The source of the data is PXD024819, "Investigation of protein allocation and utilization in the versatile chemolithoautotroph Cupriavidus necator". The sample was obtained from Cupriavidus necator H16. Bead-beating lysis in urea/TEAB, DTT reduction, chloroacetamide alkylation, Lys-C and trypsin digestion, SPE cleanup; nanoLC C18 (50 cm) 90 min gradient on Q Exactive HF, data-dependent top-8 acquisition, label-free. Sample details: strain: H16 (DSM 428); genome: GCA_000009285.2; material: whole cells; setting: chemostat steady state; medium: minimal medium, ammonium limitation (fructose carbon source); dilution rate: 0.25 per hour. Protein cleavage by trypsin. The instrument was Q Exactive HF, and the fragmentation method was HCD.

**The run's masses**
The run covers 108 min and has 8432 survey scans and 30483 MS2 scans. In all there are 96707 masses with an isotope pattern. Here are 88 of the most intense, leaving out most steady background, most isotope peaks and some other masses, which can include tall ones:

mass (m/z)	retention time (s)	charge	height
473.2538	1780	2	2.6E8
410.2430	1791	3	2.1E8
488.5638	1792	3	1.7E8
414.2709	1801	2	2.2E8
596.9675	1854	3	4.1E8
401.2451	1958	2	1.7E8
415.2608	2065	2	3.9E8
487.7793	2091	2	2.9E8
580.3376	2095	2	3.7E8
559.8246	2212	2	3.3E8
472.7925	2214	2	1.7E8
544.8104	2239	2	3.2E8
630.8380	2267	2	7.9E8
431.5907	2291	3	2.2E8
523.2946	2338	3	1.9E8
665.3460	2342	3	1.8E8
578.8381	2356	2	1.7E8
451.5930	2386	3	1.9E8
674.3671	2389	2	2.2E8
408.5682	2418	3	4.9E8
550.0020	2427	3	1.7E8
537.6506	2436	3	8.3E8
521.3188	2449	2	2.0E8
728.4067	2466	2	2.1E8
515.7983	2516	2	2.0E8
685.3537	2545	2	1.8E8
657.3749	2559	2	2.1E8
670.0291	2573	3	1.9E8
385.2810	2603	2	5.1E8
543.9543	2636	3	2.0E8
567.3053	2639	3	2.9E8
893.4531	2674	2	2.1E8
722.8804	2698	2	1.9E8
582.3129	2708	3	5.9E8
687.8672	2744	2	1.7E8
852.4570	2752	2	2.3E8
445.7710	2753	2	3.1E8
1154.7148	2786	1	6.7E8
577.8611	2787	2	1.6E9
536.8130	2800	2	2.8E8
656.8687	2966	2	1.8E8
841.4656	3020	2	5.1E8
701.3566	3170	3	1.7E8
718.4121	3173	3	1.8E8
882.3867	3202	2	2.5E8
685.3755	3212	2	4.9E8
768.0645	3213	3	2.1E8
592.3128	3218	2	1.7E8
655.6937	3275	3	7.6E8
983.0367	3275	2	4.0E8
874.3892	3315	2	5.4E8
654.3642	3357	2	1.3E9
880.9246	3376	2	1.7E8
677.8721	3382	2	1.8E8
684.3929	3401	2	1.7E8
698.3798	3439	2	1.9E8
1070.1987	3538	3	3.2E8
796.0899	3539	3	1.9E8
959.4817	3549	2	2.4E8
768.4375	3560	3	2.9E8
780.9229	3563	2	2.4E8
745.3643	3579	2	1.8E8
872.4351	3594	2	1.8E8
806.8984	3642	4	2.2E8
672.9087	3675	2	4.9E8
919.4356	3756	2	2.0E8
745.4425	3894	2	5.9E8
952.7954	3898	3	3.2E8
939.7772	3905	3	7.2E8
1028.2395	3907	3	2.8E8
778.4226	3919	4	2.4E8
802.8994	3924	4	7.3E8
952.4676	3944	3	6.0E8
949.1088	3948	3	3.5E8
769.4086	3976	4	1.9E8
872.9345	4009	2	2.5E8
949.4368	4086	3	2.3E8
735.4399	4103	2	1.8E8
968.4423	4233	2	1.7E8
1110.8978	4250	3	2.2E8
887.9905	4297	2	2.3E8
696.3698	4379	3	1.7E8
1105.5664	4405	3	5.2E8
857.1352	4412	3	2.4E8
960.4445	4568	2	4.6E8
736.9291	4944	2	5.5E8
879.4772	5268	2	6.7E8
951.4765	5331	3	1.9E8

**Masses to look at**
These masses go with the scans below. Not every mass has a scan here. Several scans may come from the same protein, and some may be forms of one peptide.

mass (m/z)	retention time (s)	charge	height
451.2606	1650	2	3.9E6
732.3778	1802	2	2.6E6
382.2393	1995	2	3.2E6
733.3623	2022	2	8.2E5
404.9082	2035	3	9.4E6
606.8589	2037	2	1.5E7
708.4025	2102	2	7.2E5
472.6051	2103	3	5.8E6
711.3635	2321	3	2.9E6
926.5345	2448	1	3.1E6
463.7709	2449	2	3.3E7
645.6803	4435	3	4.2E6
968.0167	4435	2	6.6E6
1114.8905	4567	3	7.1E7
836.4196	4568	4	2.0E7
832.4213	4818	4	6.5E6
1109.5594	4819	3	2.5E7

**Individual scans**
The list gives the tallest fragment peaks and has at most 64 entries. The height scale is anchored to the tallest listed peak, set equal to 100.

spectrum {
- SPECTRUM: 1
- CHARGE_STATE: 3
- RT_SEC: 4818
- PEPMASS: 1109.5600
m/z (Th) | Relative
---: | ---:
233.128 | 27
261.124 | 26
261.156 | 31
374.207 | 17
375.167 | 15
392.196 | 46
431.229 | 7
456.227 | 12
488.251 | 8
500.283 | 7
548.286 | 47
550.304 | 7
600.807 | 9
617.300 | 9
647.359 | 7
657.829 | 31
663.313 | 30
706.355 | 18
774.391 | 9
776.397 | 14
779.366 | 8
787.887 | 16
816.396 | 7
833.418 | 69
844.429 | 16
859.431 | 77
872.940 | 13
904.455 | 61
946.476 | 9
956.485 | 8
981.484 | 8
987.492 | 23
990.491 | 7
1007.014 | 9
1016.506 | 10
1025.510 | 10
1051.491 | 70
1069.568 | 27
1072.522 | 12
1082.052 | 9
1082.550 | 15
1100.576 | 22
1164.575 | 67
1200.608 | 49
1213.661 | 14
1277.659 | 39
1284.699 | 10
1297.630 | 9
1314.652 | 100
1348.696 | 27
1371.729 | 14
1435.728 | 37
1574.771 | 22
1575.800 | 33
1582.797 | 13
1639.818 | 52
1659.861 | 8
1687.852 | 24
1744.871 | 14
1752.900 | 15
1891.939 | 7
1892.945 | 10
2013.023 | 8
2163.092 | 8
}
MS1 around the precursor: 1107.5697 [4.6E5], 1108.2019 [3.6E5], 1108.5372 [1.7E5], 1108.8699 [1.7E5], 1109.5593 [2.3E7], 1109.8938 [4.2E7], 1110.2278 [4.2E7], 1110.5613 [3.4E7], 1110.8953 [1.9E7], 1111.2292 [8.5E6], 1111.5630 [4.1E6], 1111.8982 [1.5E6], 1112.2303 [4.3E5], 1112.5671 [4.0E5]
Identified fragments:
y(2) +NK: 261.156
y(3) +M: 392.196
y(5) +GV: 548.286
y(6) +D: 663.313
y(7) +L: 776.397
y(8) +G: 833.418
y(9) +A: 904.455
y(10) +M(ox): 1051.491
y(11) +L: 1164.575
y(12) +L: 1277.659
y(13) +A: 1348.696
y(14) +S: 1435.728
y(15) +F: 1582.797
y(16) +G: 1639.818
y(17) +L: 1752.900
y(19) +PY: 2013.023
y(19)²⁺: 1007.014
b(4): 500.283
b(7) +FPD: 859.431
b(8) +P: 956.485
b(9) +L: 1069.568
b(10) +M: 1200.608
b(10)²⁺: 600.807
b(11) +N: 1314.652
b(11)²⁺: 657.829
b(12)²⁺ +P: 706.355
b(13) +Y: 1574.771
b(13)²⁺: 787.887
b(14) +L: 1687.852
b(14)²⁺: 844.429
b(15) +G: 1744.871
b(15)²⁺: 872.940
b(16) +F: 1891.939
b(16)²⁺: 946.476
b(18)²⁺ +SA: 1025.510
b(19) +L: 2163.092
b(19)²⁺: 1082.052
y(3)-NH3: 375.167
y(8)-NH3: 816.396
y(10)-CH4SO: 987.492
y(11)-CH4SO: 1100.576
y(12)-CH4SO: 1213.661
y(13)-CH4SO: 1284.699
y(14)-CH4SO: 1371.729
b(11)-NH3: 1297.630
b(13)-NH3²⁺: 779.366
b(17)-NH3²⁺: 981.484
b(18)-H2O²⁺: 1016.506
a(14): 1659.861
internal PY-CO: 233.128
internal PY: 261.124
internal PYL: 374.207
internal PYLG: 431.229
internal PLMN: 456.227
internal NPYL: 488.251
b(19)²⁺ iso1: 1082.550
b(16) iso1: 1892.945
Likeliest peptide: IETRFPDPLMNPYLGFSALLM(ox)AGLDGVMNK
Confidence in the match: 99%

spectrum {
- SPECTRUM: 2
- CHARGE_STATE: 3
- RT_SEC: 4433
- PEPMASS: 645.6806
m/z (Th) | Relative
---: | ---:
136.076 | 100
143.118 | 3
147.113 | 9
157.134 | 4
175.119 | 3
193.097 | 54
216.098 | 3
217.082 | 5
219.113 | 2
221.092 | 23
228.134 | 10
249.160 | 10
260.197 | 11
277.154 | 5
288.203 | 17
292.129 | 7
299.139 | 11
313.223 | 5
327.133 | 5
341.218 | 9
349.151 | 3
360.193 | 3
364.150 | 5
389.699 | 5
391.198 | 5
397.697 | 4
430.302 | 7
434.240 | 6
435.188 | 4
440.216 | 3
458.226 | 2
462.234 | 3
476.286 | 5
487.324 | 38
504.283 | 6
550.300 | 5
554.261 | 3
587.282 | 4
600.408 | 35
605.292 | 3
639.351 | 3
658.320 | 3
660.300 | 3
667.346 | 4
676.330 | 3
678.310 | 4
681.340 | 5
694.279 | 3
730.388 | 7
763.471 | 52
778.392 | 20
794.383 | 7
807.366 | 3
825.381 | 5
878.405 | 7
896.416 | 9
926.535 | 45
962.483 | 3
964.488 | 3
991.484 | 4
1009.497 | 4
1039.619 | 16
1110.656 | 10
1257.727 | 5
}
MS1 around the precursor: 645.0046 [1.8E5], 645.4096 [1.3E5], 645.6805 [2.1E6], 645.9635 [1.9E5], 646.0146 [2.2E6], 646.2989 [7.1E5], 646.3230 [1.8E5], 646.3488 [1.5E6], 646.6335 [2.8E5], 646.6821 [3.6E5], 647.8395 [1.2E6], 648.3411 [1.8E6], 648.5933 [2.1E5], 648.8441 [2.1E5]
Identified fragments:
y(1) +K: 147.113
y(2) +I: 260.197
y(4) +GI: 430.302
y(5) +G: 487.324
y(6) +I: 600.408
y(7) +Y: 763.471
y(8) +Y: 926.535
y(9) +L: 1039.619
y(10) +A: 1110.656
y(11) +F: 1257.727
b(2) +GY: 221.092
b(3) +A: 292.129
b(4) +G: 349.151
b(5) +L: 462.234
b(7) +SE: 678.310
b(8) +F: 825.381
b(9) +A: 896.416
b(10) +L: 1009.497
b(7)-H2O: 660.300
b(8)-H2O: 807.366
b(9)-H2O: 878.405
b(10)-H2O: 991.484
a(2): 193.097
a(5): 434.240
internal SE: 217.082
internal FA: 219.113
internal IGG: 228.134
internal LY-CO: 249.160
internal LY: 277.154
internal YY-CO: 299.139
internal YY: 327.133
internal IGGI: 341.218
internal SEF: 364.150
internal YIGG: 391.198
internal SEFA: 435.188
internal LYY: 440.216
immonium Y: 136.076
Likeliest peptide: GYAGLSEFALYYIGGIIK
Confidence in the match: 99%

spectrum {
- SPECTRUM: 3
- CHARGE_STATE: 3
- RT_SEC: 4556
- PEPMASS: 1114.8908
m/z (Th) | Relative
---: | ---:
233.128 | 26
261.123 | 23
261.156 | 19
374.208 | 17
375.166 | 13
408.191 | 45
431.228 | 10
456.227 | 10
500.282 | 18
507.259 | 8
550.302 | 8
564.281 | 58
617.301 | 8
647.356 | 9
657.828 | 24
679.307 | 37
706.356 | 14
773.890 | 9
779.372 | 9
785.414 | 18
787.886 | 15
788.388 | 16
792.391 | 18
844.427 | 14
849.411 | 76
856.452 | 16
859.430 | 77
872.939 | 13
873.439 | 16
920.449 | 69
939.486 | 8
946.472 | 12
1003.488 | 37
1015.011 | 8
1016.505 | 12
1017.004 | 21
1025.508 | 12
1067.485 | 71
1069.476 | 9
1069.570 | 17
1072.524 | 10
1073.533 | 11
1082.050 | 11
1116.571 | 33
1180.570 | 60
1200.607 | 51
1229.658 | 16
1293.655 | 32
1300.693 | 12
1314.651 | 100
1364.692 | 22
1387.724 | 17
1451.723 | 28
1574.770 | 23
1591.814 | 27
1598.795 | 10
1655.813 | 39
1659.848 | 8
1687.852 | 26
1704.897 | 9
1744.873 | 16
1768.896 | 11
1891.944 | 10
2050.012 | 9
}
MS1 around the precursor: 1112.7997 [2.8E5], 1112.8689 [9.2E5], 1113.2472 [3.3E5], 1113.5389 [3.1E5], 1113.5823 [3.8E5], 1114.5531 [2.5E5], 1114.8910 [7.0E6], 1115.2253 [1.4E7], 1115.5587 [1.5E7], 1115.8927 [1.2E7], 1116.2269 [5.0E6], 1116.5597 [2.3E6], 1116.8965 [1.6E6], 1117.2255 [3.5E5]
Against scan 1, this peptide measures about 15.99 Da heavier. Recurring here: scan 1's b(14)²⁺, b(15), b(15)²⁺, b(16), b(16)²⁺, b(18)²⁺, b(19)²⁺ and y(2). Moved by the same mass: scan 1's y(3) to 408.191, y(5) to 564.281, y(6) to 679.307, y(7) to 792.391, y(8) to 849.411.
Identified fragments:
y(2) +NK: 261.156
y(3) +M(ox): 408.191
y(4) +V: 507.259
y(5) +G: 564.281
y(6) +D: 679.307
y(7) +L: 792.391
y(8) +G: 849.411
y(9) +A: 920.449
y(10) +M(ox): 1067.485
y(11) +L: 1180.570
y(12) +L: 1293.655
y(13) +A: 1364.692
y(14) +S: 1451.723
y(15) +F: 1598.795
y(16) +G: 1655.813
y(17) +L: 1768.896
y(19)²⁺ +PY: 1015.011
b(4): 500.282
b(5) +F: 647.356
b(7) +PD: 859.430
b(9) +PL: 1069.570
b(10) +M: 1200.607
b(11) +N: 1314.651
b(11)²⁺: 657.828
b(12)²⁺ +P: 706.356
b(13) +Y: 1574.770
b(13)²⁺: 787.886
b(14) +L: 1687.852
b(14)²⁺: 844.427
b(15) +G: 1744.873
b(15)²⁺: 872.939
b(16) +F: 1891.944
b(16)²⁺: 946.472
b(18) +SA: 2050.012
b(18)²⁺: 1025.508
b(19)²⁺ +L: 1082.050
y(8)-CH4SO: 785.414
y(9)-CH4SO: 856.452
y(10)-CH4SO: 1003.488
y(11)-CH4SO: 1116.571
y(12)-CH4SO: 1229.658
y(13)-CH4SO: 1300.693
y(14)-CH4SO: 1387.724
y(16)-CH4SO: 1591.814
y(17)-CH4SO: 1704.897
b(13)-NH3²⁺: 779.372
b(18)-H2O²⁺: 1016.505
b(18)-NH3²⁺: 1017.004
b(19)-NH3²⁺: 1073.533
a(14): 1659.848
internal PY-CO: 233.128
internal PY: 261.123
internal PYL: 374.208
internal NPY: 375.166
internal PYLG: 431.228
internal PLMN: 456.227
b(13)²⁺ iso1: 788.388
b(15)²⁺ iso1: 873.439
Likeliest peptide: IETRFPDPLMNPYLGFSALLM(ox)AGLDGVM(ox)NK
Confidence in the match: 99%

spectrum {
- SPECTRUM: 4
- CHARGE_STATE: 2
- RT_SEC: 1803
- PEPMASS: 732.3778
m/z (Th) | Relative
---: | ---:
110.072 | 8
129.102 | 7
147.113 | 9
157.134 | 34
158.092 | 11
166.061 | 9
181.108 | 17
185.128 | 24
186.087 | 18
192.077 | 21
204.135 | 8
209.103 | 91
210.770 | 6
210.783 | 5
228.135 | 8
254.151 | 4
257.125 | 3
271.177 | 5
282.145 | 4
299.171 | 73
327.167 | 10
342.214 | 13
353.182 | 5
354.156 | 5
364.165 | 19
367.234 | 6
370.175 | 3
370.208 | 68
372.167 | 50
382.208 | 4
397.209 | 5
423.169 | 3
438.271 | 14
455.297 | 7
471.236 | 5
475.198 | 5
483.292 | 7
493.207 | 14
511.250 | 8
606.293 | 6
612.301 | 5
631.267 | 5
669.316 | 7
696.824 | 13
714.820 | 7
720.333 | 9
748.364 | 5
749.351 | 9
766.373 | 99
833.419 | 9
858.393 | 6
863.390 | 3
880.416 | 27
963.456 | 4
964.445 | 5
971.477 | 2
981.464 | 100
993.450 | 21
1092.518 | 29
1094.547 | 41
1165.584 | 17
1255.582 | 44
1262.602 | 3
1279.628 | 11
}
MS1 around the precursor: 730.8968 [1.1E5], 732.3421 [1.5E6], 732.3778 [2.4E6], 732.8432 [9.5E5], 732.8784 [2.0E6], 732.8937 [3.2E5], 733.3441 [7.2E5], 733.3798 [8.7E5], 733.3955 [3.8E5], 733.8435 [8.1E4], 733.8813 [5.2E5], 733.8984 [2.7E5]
Identified fragments:
y(1) +K: 147.113
y(3) +SY: 397.209
y(4) +N: 511.250
y(5) +T: 612.301
y(6) +G: 669.316
y(7) +P: 766.373
y(8) +N: 880.416
y(9) +T: 981.464
y(10) +I: 1094.547
y(11) +A: 1165.584
y(12) +N: 1279.628
b(2) +AL: 185.128
b(3) +N: 299.171
b(4) +A: 370.208
b(5) +I: 483.292
y(1)-H2O: 129.102
y(7)-H2O: 748.364
y(7)-NH3: 749.351
y(8)-NH3: 863.390
y(9)-H2O: 963.456
y(9)-NH3: 964.445
y(12)-NH3: 1262.602
b(3)-NH3: 282.145
b(4)-NH3: 353.182
a(2): 157.134
a(3): 271.177
a(4): 342.214
a(5): 455.297
internal NA-CO: 158.092
internal NA: 186.087
internal LN: 228.135
internal TNPG: 370.175
Likeliest peptide: ALNAITNPGTNSYK
Confidence in the match: 99%
Probable co-eluting peptide: AHYVC(cam)LNIEC(cam)GK [z=2] - y(2) 204.135, b(2) 209.103, y(3) 364.165, b(3) 372.167, b(4) 471.236, y(4) 493.207, y(5) 606.293, b(5) 631.267, y(6) 720.333, y(7) 833.419, b(7) 858.393, b(8) 971.477, y(8) 993.450, y(9) 1092.518, y(10) 1255.582

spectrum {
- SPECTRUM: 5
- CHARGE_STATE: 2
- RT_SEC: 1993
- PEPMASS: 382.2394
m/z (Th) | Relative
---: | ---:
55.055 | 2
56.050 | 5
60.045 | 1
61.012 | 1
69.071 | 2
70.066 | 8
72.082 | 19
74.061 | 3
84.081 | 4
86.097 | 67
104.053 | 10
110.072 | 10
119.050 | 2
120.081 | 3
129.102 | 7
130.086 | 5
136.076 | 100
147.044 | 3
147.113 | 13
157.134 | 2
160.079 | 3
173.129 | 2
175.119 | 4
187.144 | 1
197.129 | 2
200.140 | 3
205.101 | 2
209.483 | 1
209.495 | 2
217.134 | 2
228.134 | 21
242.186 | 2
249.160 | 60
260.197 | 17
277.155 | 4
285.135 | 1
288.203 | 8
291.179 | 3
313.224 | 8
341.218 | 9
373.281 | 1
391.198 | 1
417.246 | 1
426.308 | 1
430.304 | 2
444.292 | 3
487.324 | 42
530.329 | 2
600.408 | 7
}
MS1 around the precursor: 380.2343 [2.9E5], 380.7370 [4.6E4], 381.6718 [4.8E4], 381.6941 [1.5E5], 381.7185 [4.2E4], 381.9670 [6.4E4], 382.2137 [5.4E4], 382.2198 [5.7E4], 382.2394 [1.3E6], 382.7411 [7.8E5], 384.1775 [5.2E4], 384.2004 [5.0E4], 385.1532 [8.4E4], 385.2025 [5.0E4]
Against scan 2, the neutral mass is about 1171.56 Da lighter. Shared peaks include that scan's y(1), y(2), y(4), y(5) and y(6).
Identified fragments:
y(1) +K: 147.113
y(2) +I: 260.197
y(3) +I: 373.281
y(4) +G: 430.304
y(5) +G: 487.324
y(6) +I: 600.408
b(2) +YI: 277.155
b(4) +GG: 391.198
y(1)-H2O: 129.102
y(1)-NH3: 130.086
y(2)-H2O: 242.186
a(2): 249.160
internal IGG: 228.134
internal IGGI: 341.218
immonium K-NH3: 84.081
immonium L/I: 86.097
immonium Y: 136.076
Likeliest peptide: YIGGIIK
Confidence in the match: 99%

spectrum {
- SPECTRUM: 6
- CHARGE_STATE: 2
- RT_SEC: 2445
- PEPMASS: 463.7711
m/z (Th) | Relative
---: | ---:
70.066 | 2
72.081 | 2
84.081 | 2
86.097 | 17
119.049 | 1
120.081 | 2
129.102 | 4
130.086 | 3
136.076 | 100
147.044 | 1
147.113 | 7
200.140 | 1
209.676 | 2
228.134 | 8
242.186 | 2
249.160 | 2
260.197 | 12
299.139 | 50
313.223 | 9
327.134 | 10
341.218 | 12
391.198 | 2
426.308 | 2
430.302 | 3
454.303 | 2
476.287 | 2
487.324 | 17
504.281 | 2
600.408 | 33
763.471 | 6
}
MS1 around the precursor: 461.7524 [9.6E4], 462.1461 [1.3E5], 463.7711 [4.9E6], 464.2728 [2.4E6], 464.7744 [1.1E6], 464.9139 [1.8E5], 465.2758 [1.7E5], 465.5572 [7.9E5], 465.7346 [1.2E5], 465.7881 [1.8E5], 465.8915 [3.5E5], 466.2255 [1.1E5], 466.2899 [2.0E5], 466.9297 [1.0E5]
Compared with scan 5, the neutral mass is about 163.06 Da heavier. The peaks in common include that scan's y(1), y(2), y(4), y(5) and y(6).
Identified fragments:
y(1) +K: 147.113
y(2) +I: 260.197
y(4) +GI: 430.302
y(5) +G: 487.324
y(6) +I: 600.408
y(7) +Y: 763.471
b(2) +YY: 327.134
y(1)-H2O: 129.102
y(1)-NH3: 130.086
y(2)-H2O: 242.186
a(2): 299.139
internal IGG: 228.134
internal IGGI: 341.218
internal YIGG: 391.198
immonium K-NH3: 84.081
immonium L/I: 86.097
immonium Y: 136.076
Likeliest peptide: YYIGGIIK
Confidence in the match: 99%

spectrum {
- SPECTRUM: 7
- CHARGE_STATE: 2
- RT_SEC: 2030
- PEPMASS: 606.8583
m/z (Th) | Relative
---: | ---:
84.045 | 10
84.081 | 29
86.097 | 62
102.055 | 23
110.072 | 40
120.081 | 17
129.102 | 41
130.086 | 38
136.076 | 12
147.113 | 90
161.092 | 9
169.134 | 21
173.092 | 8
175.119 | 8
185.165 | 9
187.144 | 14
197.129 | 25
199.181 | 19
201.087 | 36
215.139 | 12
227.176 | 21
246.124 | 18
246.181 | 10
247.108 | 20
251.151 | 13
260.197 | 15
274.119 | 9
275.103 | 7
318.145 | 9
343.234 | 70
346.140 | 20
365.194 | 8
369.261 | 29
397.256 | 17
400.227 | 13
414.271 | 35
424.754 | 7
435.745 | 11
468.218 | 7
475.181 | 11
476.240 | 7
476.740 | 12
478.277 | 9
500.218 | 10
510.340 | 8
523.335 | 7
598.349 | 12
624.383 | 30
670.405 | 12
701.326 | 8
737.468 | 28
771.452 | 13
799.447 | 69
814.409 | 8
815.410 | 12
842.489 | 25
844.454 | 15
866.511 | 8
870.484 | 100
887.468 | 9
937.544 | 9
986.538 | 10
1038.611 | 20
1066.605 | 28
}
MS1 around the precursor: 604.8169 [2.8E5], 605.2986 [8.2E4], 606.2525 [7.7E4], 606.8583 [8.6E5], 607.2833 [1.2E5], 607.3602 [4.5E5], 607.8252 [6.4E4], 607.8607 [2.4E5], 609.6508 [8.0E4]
Identified fragments:
y(1) +K: 147.113
y(2) +V: 246.181
y(3) +P: 343.234
y(4) +A: 414.271
y(8): 844.454
b(3) +RLV: 369.261
b(5) +PG: 523.335
b(6) +F: 670.405
b(7) +E: 799.447
b(7)²⁺: 400.227
b(8) +A: 870.484
b(8)²⁺: 435.745
b(10) +PV: 1066.605
y(1)-H2O: 129.102
y(1)-NH3: 130.086
a(7): 771.452
a(8): 842.489
a(10): 1038.611
parent-NH3²⁺: 598.349
internal VP-CO: 169.134
internal EA-CO: 173.092
internal VP: 197.129
internal EA: 201.087
immonium E-H2O: 84.045
immonium K-NH3: 84.081
immonium L/I: 86.097
immonium E: 102.055
immonium F: 120.081
Likeliest peptide: RLVPGFEAPVK
Confidence in the match: 99%

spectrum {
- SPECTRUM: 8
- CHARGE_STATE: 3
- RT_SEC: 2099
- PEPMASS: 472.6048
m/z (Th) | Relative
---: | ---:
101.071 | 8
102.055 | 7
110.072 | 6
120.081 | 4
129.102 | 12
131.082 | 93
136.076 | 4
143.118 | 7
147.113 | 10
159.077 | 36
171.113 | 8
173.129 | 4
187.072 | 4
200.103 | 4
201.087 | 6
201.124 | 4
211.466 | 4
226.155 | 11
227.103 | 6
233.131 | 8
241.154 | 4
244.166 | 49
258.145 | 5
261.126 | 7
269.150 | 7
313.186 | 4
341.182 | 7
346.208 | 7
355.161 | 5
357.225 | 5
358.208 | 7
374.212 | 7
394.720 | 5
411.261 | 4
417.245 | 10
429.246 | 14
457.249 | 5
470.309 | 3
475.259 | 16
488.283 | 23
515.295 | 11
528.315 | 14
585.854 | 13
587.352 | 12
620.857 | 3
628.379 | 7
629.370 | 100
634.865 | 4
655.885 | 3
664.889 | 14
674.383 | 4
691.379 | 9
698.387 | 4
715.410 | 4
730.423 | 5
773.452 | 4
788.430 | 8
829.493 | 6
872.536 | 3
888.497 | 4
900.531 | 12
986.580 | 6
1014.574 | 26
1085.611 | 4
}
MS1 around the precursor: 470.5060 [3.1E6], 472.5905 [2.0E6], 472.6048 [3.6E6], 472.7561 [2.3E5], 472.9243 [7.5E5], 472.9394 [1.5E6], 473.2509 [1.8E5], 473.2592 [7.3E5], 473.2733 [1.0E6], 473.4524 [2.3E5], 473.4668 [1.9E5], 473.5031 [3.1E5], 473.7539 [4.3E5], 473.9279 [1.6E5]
Identified fragments:
y(1) +K: 147.113
y(2) +P: 244.166
y(3) +N: 358.208
y(4) +A: 429.246
y(5) +V: 528.315
y(6) +Y: 691.379
y(7) +P: 788.430
y(7)²⁺: 394.720
y(10)²⁺ +IRI: 585.854
y(11)²⁺ +S: 629.370
y(12)²⁺ +A: 664.889
b(2) +SA: 159.077
b(5) +SIR: 515.295
b(6) +I: 628.379
b(8) +PY: 888.497
y(1)-H2O: 129.102
y(2)-H2O: 226.155
y(11)-NH3²⁺: 620.857
y(12)-H2O²⁺: 655.885
b(4)-H2O: 341.182
a(2): 131.082
internal VA-CO: 143.118
internal VA: 171.113
internal SI-CO: 173.129
internal SI: 201.124
internal SIR: 357.225
internal SIRI: 470.309
immonium Y: 136.076
Likeliest peptide: SASIRIPYVANPK
Confidence in the match: 99%
Probable co-eluting peptide: M(ox)ILTPEQVAAAQK [z=3] - b(2) 261.126, y(3) 346.208, b(3) 374.212, y(4) 417.245, b(4) 475.259, y(5) 488.283, y(6) 587.352, y(7) 715.410

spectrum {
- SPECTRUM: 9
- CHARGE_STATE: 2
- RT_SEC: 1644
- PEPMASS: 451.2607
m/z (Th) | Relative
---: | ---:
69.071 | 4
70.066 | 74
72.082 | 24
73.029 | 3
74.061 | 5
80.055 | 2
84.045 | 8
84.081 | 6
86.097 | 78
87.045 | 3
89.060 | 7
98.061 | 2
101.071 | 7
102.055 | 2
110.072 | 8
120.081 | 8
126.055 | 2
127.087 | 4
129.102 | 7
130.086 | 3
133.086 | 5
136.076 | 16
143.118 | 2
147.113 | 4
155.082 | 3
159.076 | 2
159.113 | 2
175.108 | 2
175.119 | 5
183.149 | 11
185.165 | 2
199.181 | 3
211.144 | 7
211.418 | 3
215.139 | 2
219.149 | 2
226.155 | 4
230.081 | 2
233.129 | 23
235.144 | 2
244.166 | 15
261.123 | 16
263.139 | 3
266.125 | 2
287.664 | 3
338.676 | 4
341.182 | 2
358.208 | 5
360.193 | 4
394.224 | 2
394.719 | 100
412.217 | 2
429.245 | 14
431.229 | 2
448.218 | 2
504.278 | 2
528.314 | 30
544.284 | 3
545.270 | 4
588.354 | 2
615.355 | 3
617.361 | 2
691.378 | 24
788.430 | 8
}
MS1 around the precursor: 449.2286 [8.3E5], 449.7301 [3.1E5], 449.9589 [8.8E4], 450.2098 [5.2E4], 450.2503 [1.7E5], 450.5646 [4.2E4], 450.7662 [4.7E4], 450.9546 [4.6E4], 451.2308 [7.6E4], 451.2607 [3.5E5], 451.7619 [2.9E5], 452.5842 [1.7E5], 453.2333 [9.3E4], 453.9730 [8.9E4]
Compared with scan 8, the neutral mass is about 514.29 Da lighter. Shared peaks include scan 8's y(1), y(2), y(3), y(4), y(5), y(6), y(7) and y(7)²⁺.
Identified fragments:
y(1) +K: 147.113
y(2) +P: 244.166
y(3) +N: 358.208
y(4) +A: 429.245
y(5) +V: 528.314
y(6) +Y: 691.378
y(7) +P: 788.430
y(7)²⁺: 394.719
b(2) +IP: 211.144
y(1)-H2O: 129.102
y(1)-NH3: 130.086
y(2)-H2O: 226.155
y(3)-NH3: 341.182
y(4)-NH3: 412.217
a(2): 183.149
internal PY-CO: 233.129
internal YV-CO: 235.144
internal PY: 261.123
internal YV: 263.139
internal PYV: 360.193
internal PYVA: 431.229
internal YVAN: 448.218
internal PYVAN: 545.270
immonium P: 70.066
immonium V: 72.082
immonium K-NH3: 84.081
immonium L/I: 86.097
immonium Y: 136.076
Likeliest peptide: IPYVANPK
Confidence in the match: 99%

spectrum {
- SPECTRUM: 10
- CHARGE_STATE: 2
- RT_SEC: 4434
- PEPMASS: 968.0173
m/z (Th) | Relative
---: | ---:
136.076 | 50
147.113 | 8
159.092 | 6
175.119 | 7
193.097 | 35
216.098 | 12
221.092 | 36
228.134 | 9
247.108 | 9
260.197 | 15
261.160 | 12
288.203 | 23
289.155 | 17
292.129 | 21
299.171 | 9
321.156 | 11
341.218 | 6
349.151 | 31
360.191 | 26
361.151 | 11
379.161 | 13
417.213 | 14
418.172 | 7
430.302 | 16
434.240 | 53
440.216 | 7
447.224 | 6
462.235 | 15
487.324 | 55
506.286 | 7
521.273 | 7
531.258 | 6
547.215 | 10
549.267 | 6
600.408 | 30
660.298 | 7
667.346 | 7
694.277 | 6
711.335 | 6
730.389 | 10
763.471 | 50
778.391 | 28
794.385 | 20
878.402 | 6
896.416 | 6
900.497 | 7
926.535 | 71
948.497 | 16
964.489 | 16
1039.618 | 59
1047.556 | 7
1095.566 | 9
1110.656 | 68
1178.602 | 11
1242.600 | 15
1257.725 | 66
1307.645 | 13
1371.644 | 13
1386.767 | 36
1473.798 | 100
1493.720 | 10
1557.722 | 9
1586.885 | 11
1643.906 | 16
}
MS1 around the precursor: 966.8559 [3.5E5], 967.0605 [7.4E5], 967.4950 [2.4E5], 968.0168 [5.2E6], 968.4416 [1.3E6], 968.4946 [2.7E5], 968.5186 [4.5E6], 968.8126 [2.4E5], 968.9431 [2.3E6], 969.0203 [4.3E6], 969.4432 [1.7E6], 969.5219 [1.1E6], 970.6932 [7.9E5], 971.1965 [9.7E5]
The same neutral mass as scan 2, in a different charge state and at about the same time. Shared peaks include scan 2's y(4), y(5), y(6), y(7), y(8), y(9), y(10) and y(11).
Identified fragments:
y(1) +K: 147.113
y(2) +I: 260.197
y(4) +GI: 430.302
y(5) +G: 487.324
y(6) +I: 600.408
y(7) +Y: 763.471
y(8) +Y: 926.535
y(9) +L: 1039.618
y(10) +A: 1110.656
y(11) +F: 1257.725
y(12) +E: 1386.767
y(13) +S: 1473.798
y(14) +L: 1586.885
y(15) +G: 1643.906
b(2) +GY: 221.092
b(3) +A: 292.129
b(4) +G: 349.151
b(5) +L: 462.235
b(6) +S: 549.267
b(9) +EFA: 896.416
b(6)-H2O: 531.258
b(7)-H2O: 660.298
b(9)-H2O: 878.402
a(2): 193.097
a(4): 321.156
a(5): 434.240
a(6): 521.273
internal IGG: 228.134
internal IGGI: 341.218
internal LYY: 440.216
immonium Y: 136.076
Likeliest peptide: GYAGLSEFALYYIGGIIK
Confidence in the match: 99%

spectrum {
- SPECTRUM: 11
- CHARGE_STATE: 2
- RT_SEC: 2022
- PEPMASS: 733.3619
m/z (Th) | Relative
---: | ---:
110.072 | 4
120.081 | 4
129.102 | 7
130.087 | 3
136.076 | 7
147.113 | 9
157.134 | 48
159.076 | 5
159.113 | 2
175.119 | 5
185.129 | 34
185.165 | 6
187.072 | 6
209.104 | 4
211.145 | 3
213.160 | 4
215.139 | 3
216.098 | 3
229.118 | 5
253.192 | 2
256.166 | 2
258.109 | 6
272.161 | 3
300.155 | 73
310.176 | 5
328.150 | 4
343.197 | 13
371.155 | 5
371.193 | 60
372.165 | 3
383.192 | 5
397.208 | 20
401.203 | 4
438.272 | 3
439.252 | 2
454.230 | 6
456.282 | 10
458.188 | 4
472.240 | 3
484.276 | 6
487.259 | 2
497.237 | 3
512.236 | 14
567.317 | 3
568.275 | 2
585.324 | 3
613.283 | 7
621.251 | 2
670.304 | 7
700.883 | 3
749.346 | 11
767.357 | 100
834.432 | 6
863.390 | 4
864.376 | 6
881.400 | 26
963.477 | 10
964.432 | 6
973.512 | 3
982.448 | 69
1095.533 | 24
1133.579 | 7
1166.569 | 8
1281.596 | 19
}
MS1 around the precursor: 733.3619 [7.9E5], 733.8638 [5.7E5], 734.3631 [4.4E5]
Compared with scan 4, the neutral mass is about 1.97 Da heavier. Recurring here: that scan's b(2), y(1) and y(3). Moved by the same mass: that scan's y(12) to 1281.596.
Identified fragments:
y(1) +K: 147.113
y(2) +Y: 310.176
y(3) +S: 397.208
y(4) +N(deam): 512.236
y(5) +T: 613.283
y(6) +G: 670.304
y(7) +P: 767.357
y(8) +N: 881.400
y(9) +T: 982.448
y(10) +I: 1095.533
y(11) +A: 1166.569
y(12) +N(deam): 1281.596
b(2) +AL: 185.129
b(3) +N(deam): 300.155
b(4) +A: 371.193
b(5) +I: 484.276
b(6) +T: 585.324
y(1)-H2O: 129.102
y(1)-NH3: 130.087
y(7)-H2O: 749.346
y(8)-H2O: 863.390
y(8)-NH3: 864.376
y(9)-H2O: 964.432
b(6)-H2O: 567.317
a(2): 157.134
a(3): 272.161
a(4): 343.197
a(5): 456.282
internal GT: 159.076
internal N(deam)A: 187.072
internal IT: 215.139
internal TN: 216.098
internal LN(deam): 229.118
internal PGTN(deam): 371.155
internal N(deam)AIT: 401.203
internal PGTN(deam)S: 458.188
internal PGTN(deam)SY: 621.251
immonium Y: 136.076
Likeliest peptide: ALN(deam)AITNPGTN(deam)SYK
Confidence in the match: 99%

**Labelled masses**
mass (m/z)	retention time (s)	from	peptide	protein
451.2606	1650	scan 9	IPYVANPK	glnA1
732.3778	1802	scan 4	ALNAITNPGTNSYK	glnA1
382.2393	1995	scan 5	YIGGIIK	glnA1
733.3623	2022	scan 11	ALN(deam)AITNPGTN(deam)SYK	glnA1
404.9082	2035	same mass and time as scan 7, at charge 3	RLVPGFEAPVK	glnA1
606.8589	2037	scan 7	RLVPGFEAPVK	glnA1
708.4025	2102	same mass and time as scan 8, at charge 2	SASIRIPYVANPK	glnA1
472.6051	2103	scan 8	SASIRIPYVANPK	glnA1
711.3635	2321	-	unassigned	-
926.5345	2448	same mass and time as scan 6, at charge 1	YYIGGIIK	glnA1
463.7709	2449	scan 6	YYIGGIIK	glnA1
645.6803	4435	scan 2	GYAGLSEFALYYIGGIIK	glnA1
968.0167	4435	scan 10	GYAGLSEFALYYIGGIIK	glnA1
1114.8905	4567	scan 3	IETRFPDPLMNPYLGFSALLM(ox)AGLDGVM(ox)NK	glnA1
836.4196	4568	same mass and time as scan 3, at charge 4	IETRFPDPLMNPYLGFSALLM(ox)AGLDGVM(ox)NK	glnA1
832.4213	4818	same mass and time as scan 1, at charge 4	IETRFPDPLMNPYLGFSALLM(ox)AGLDGVMNK	glnA1
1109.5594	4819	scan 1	IETRFPDPLMNPYLGFSALLM(ox)AGLDGVMNK	glnA1

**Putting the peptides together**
- Scans 1, 2, 3, 4, 5, 6, 7, 8, 9, 10 and 11: 8 peptides of Glutamine synthetase (glnA1, Q0K990). These scans cover residues 289-306, 310-334, 343-355 and 359-388 of its 471 residues.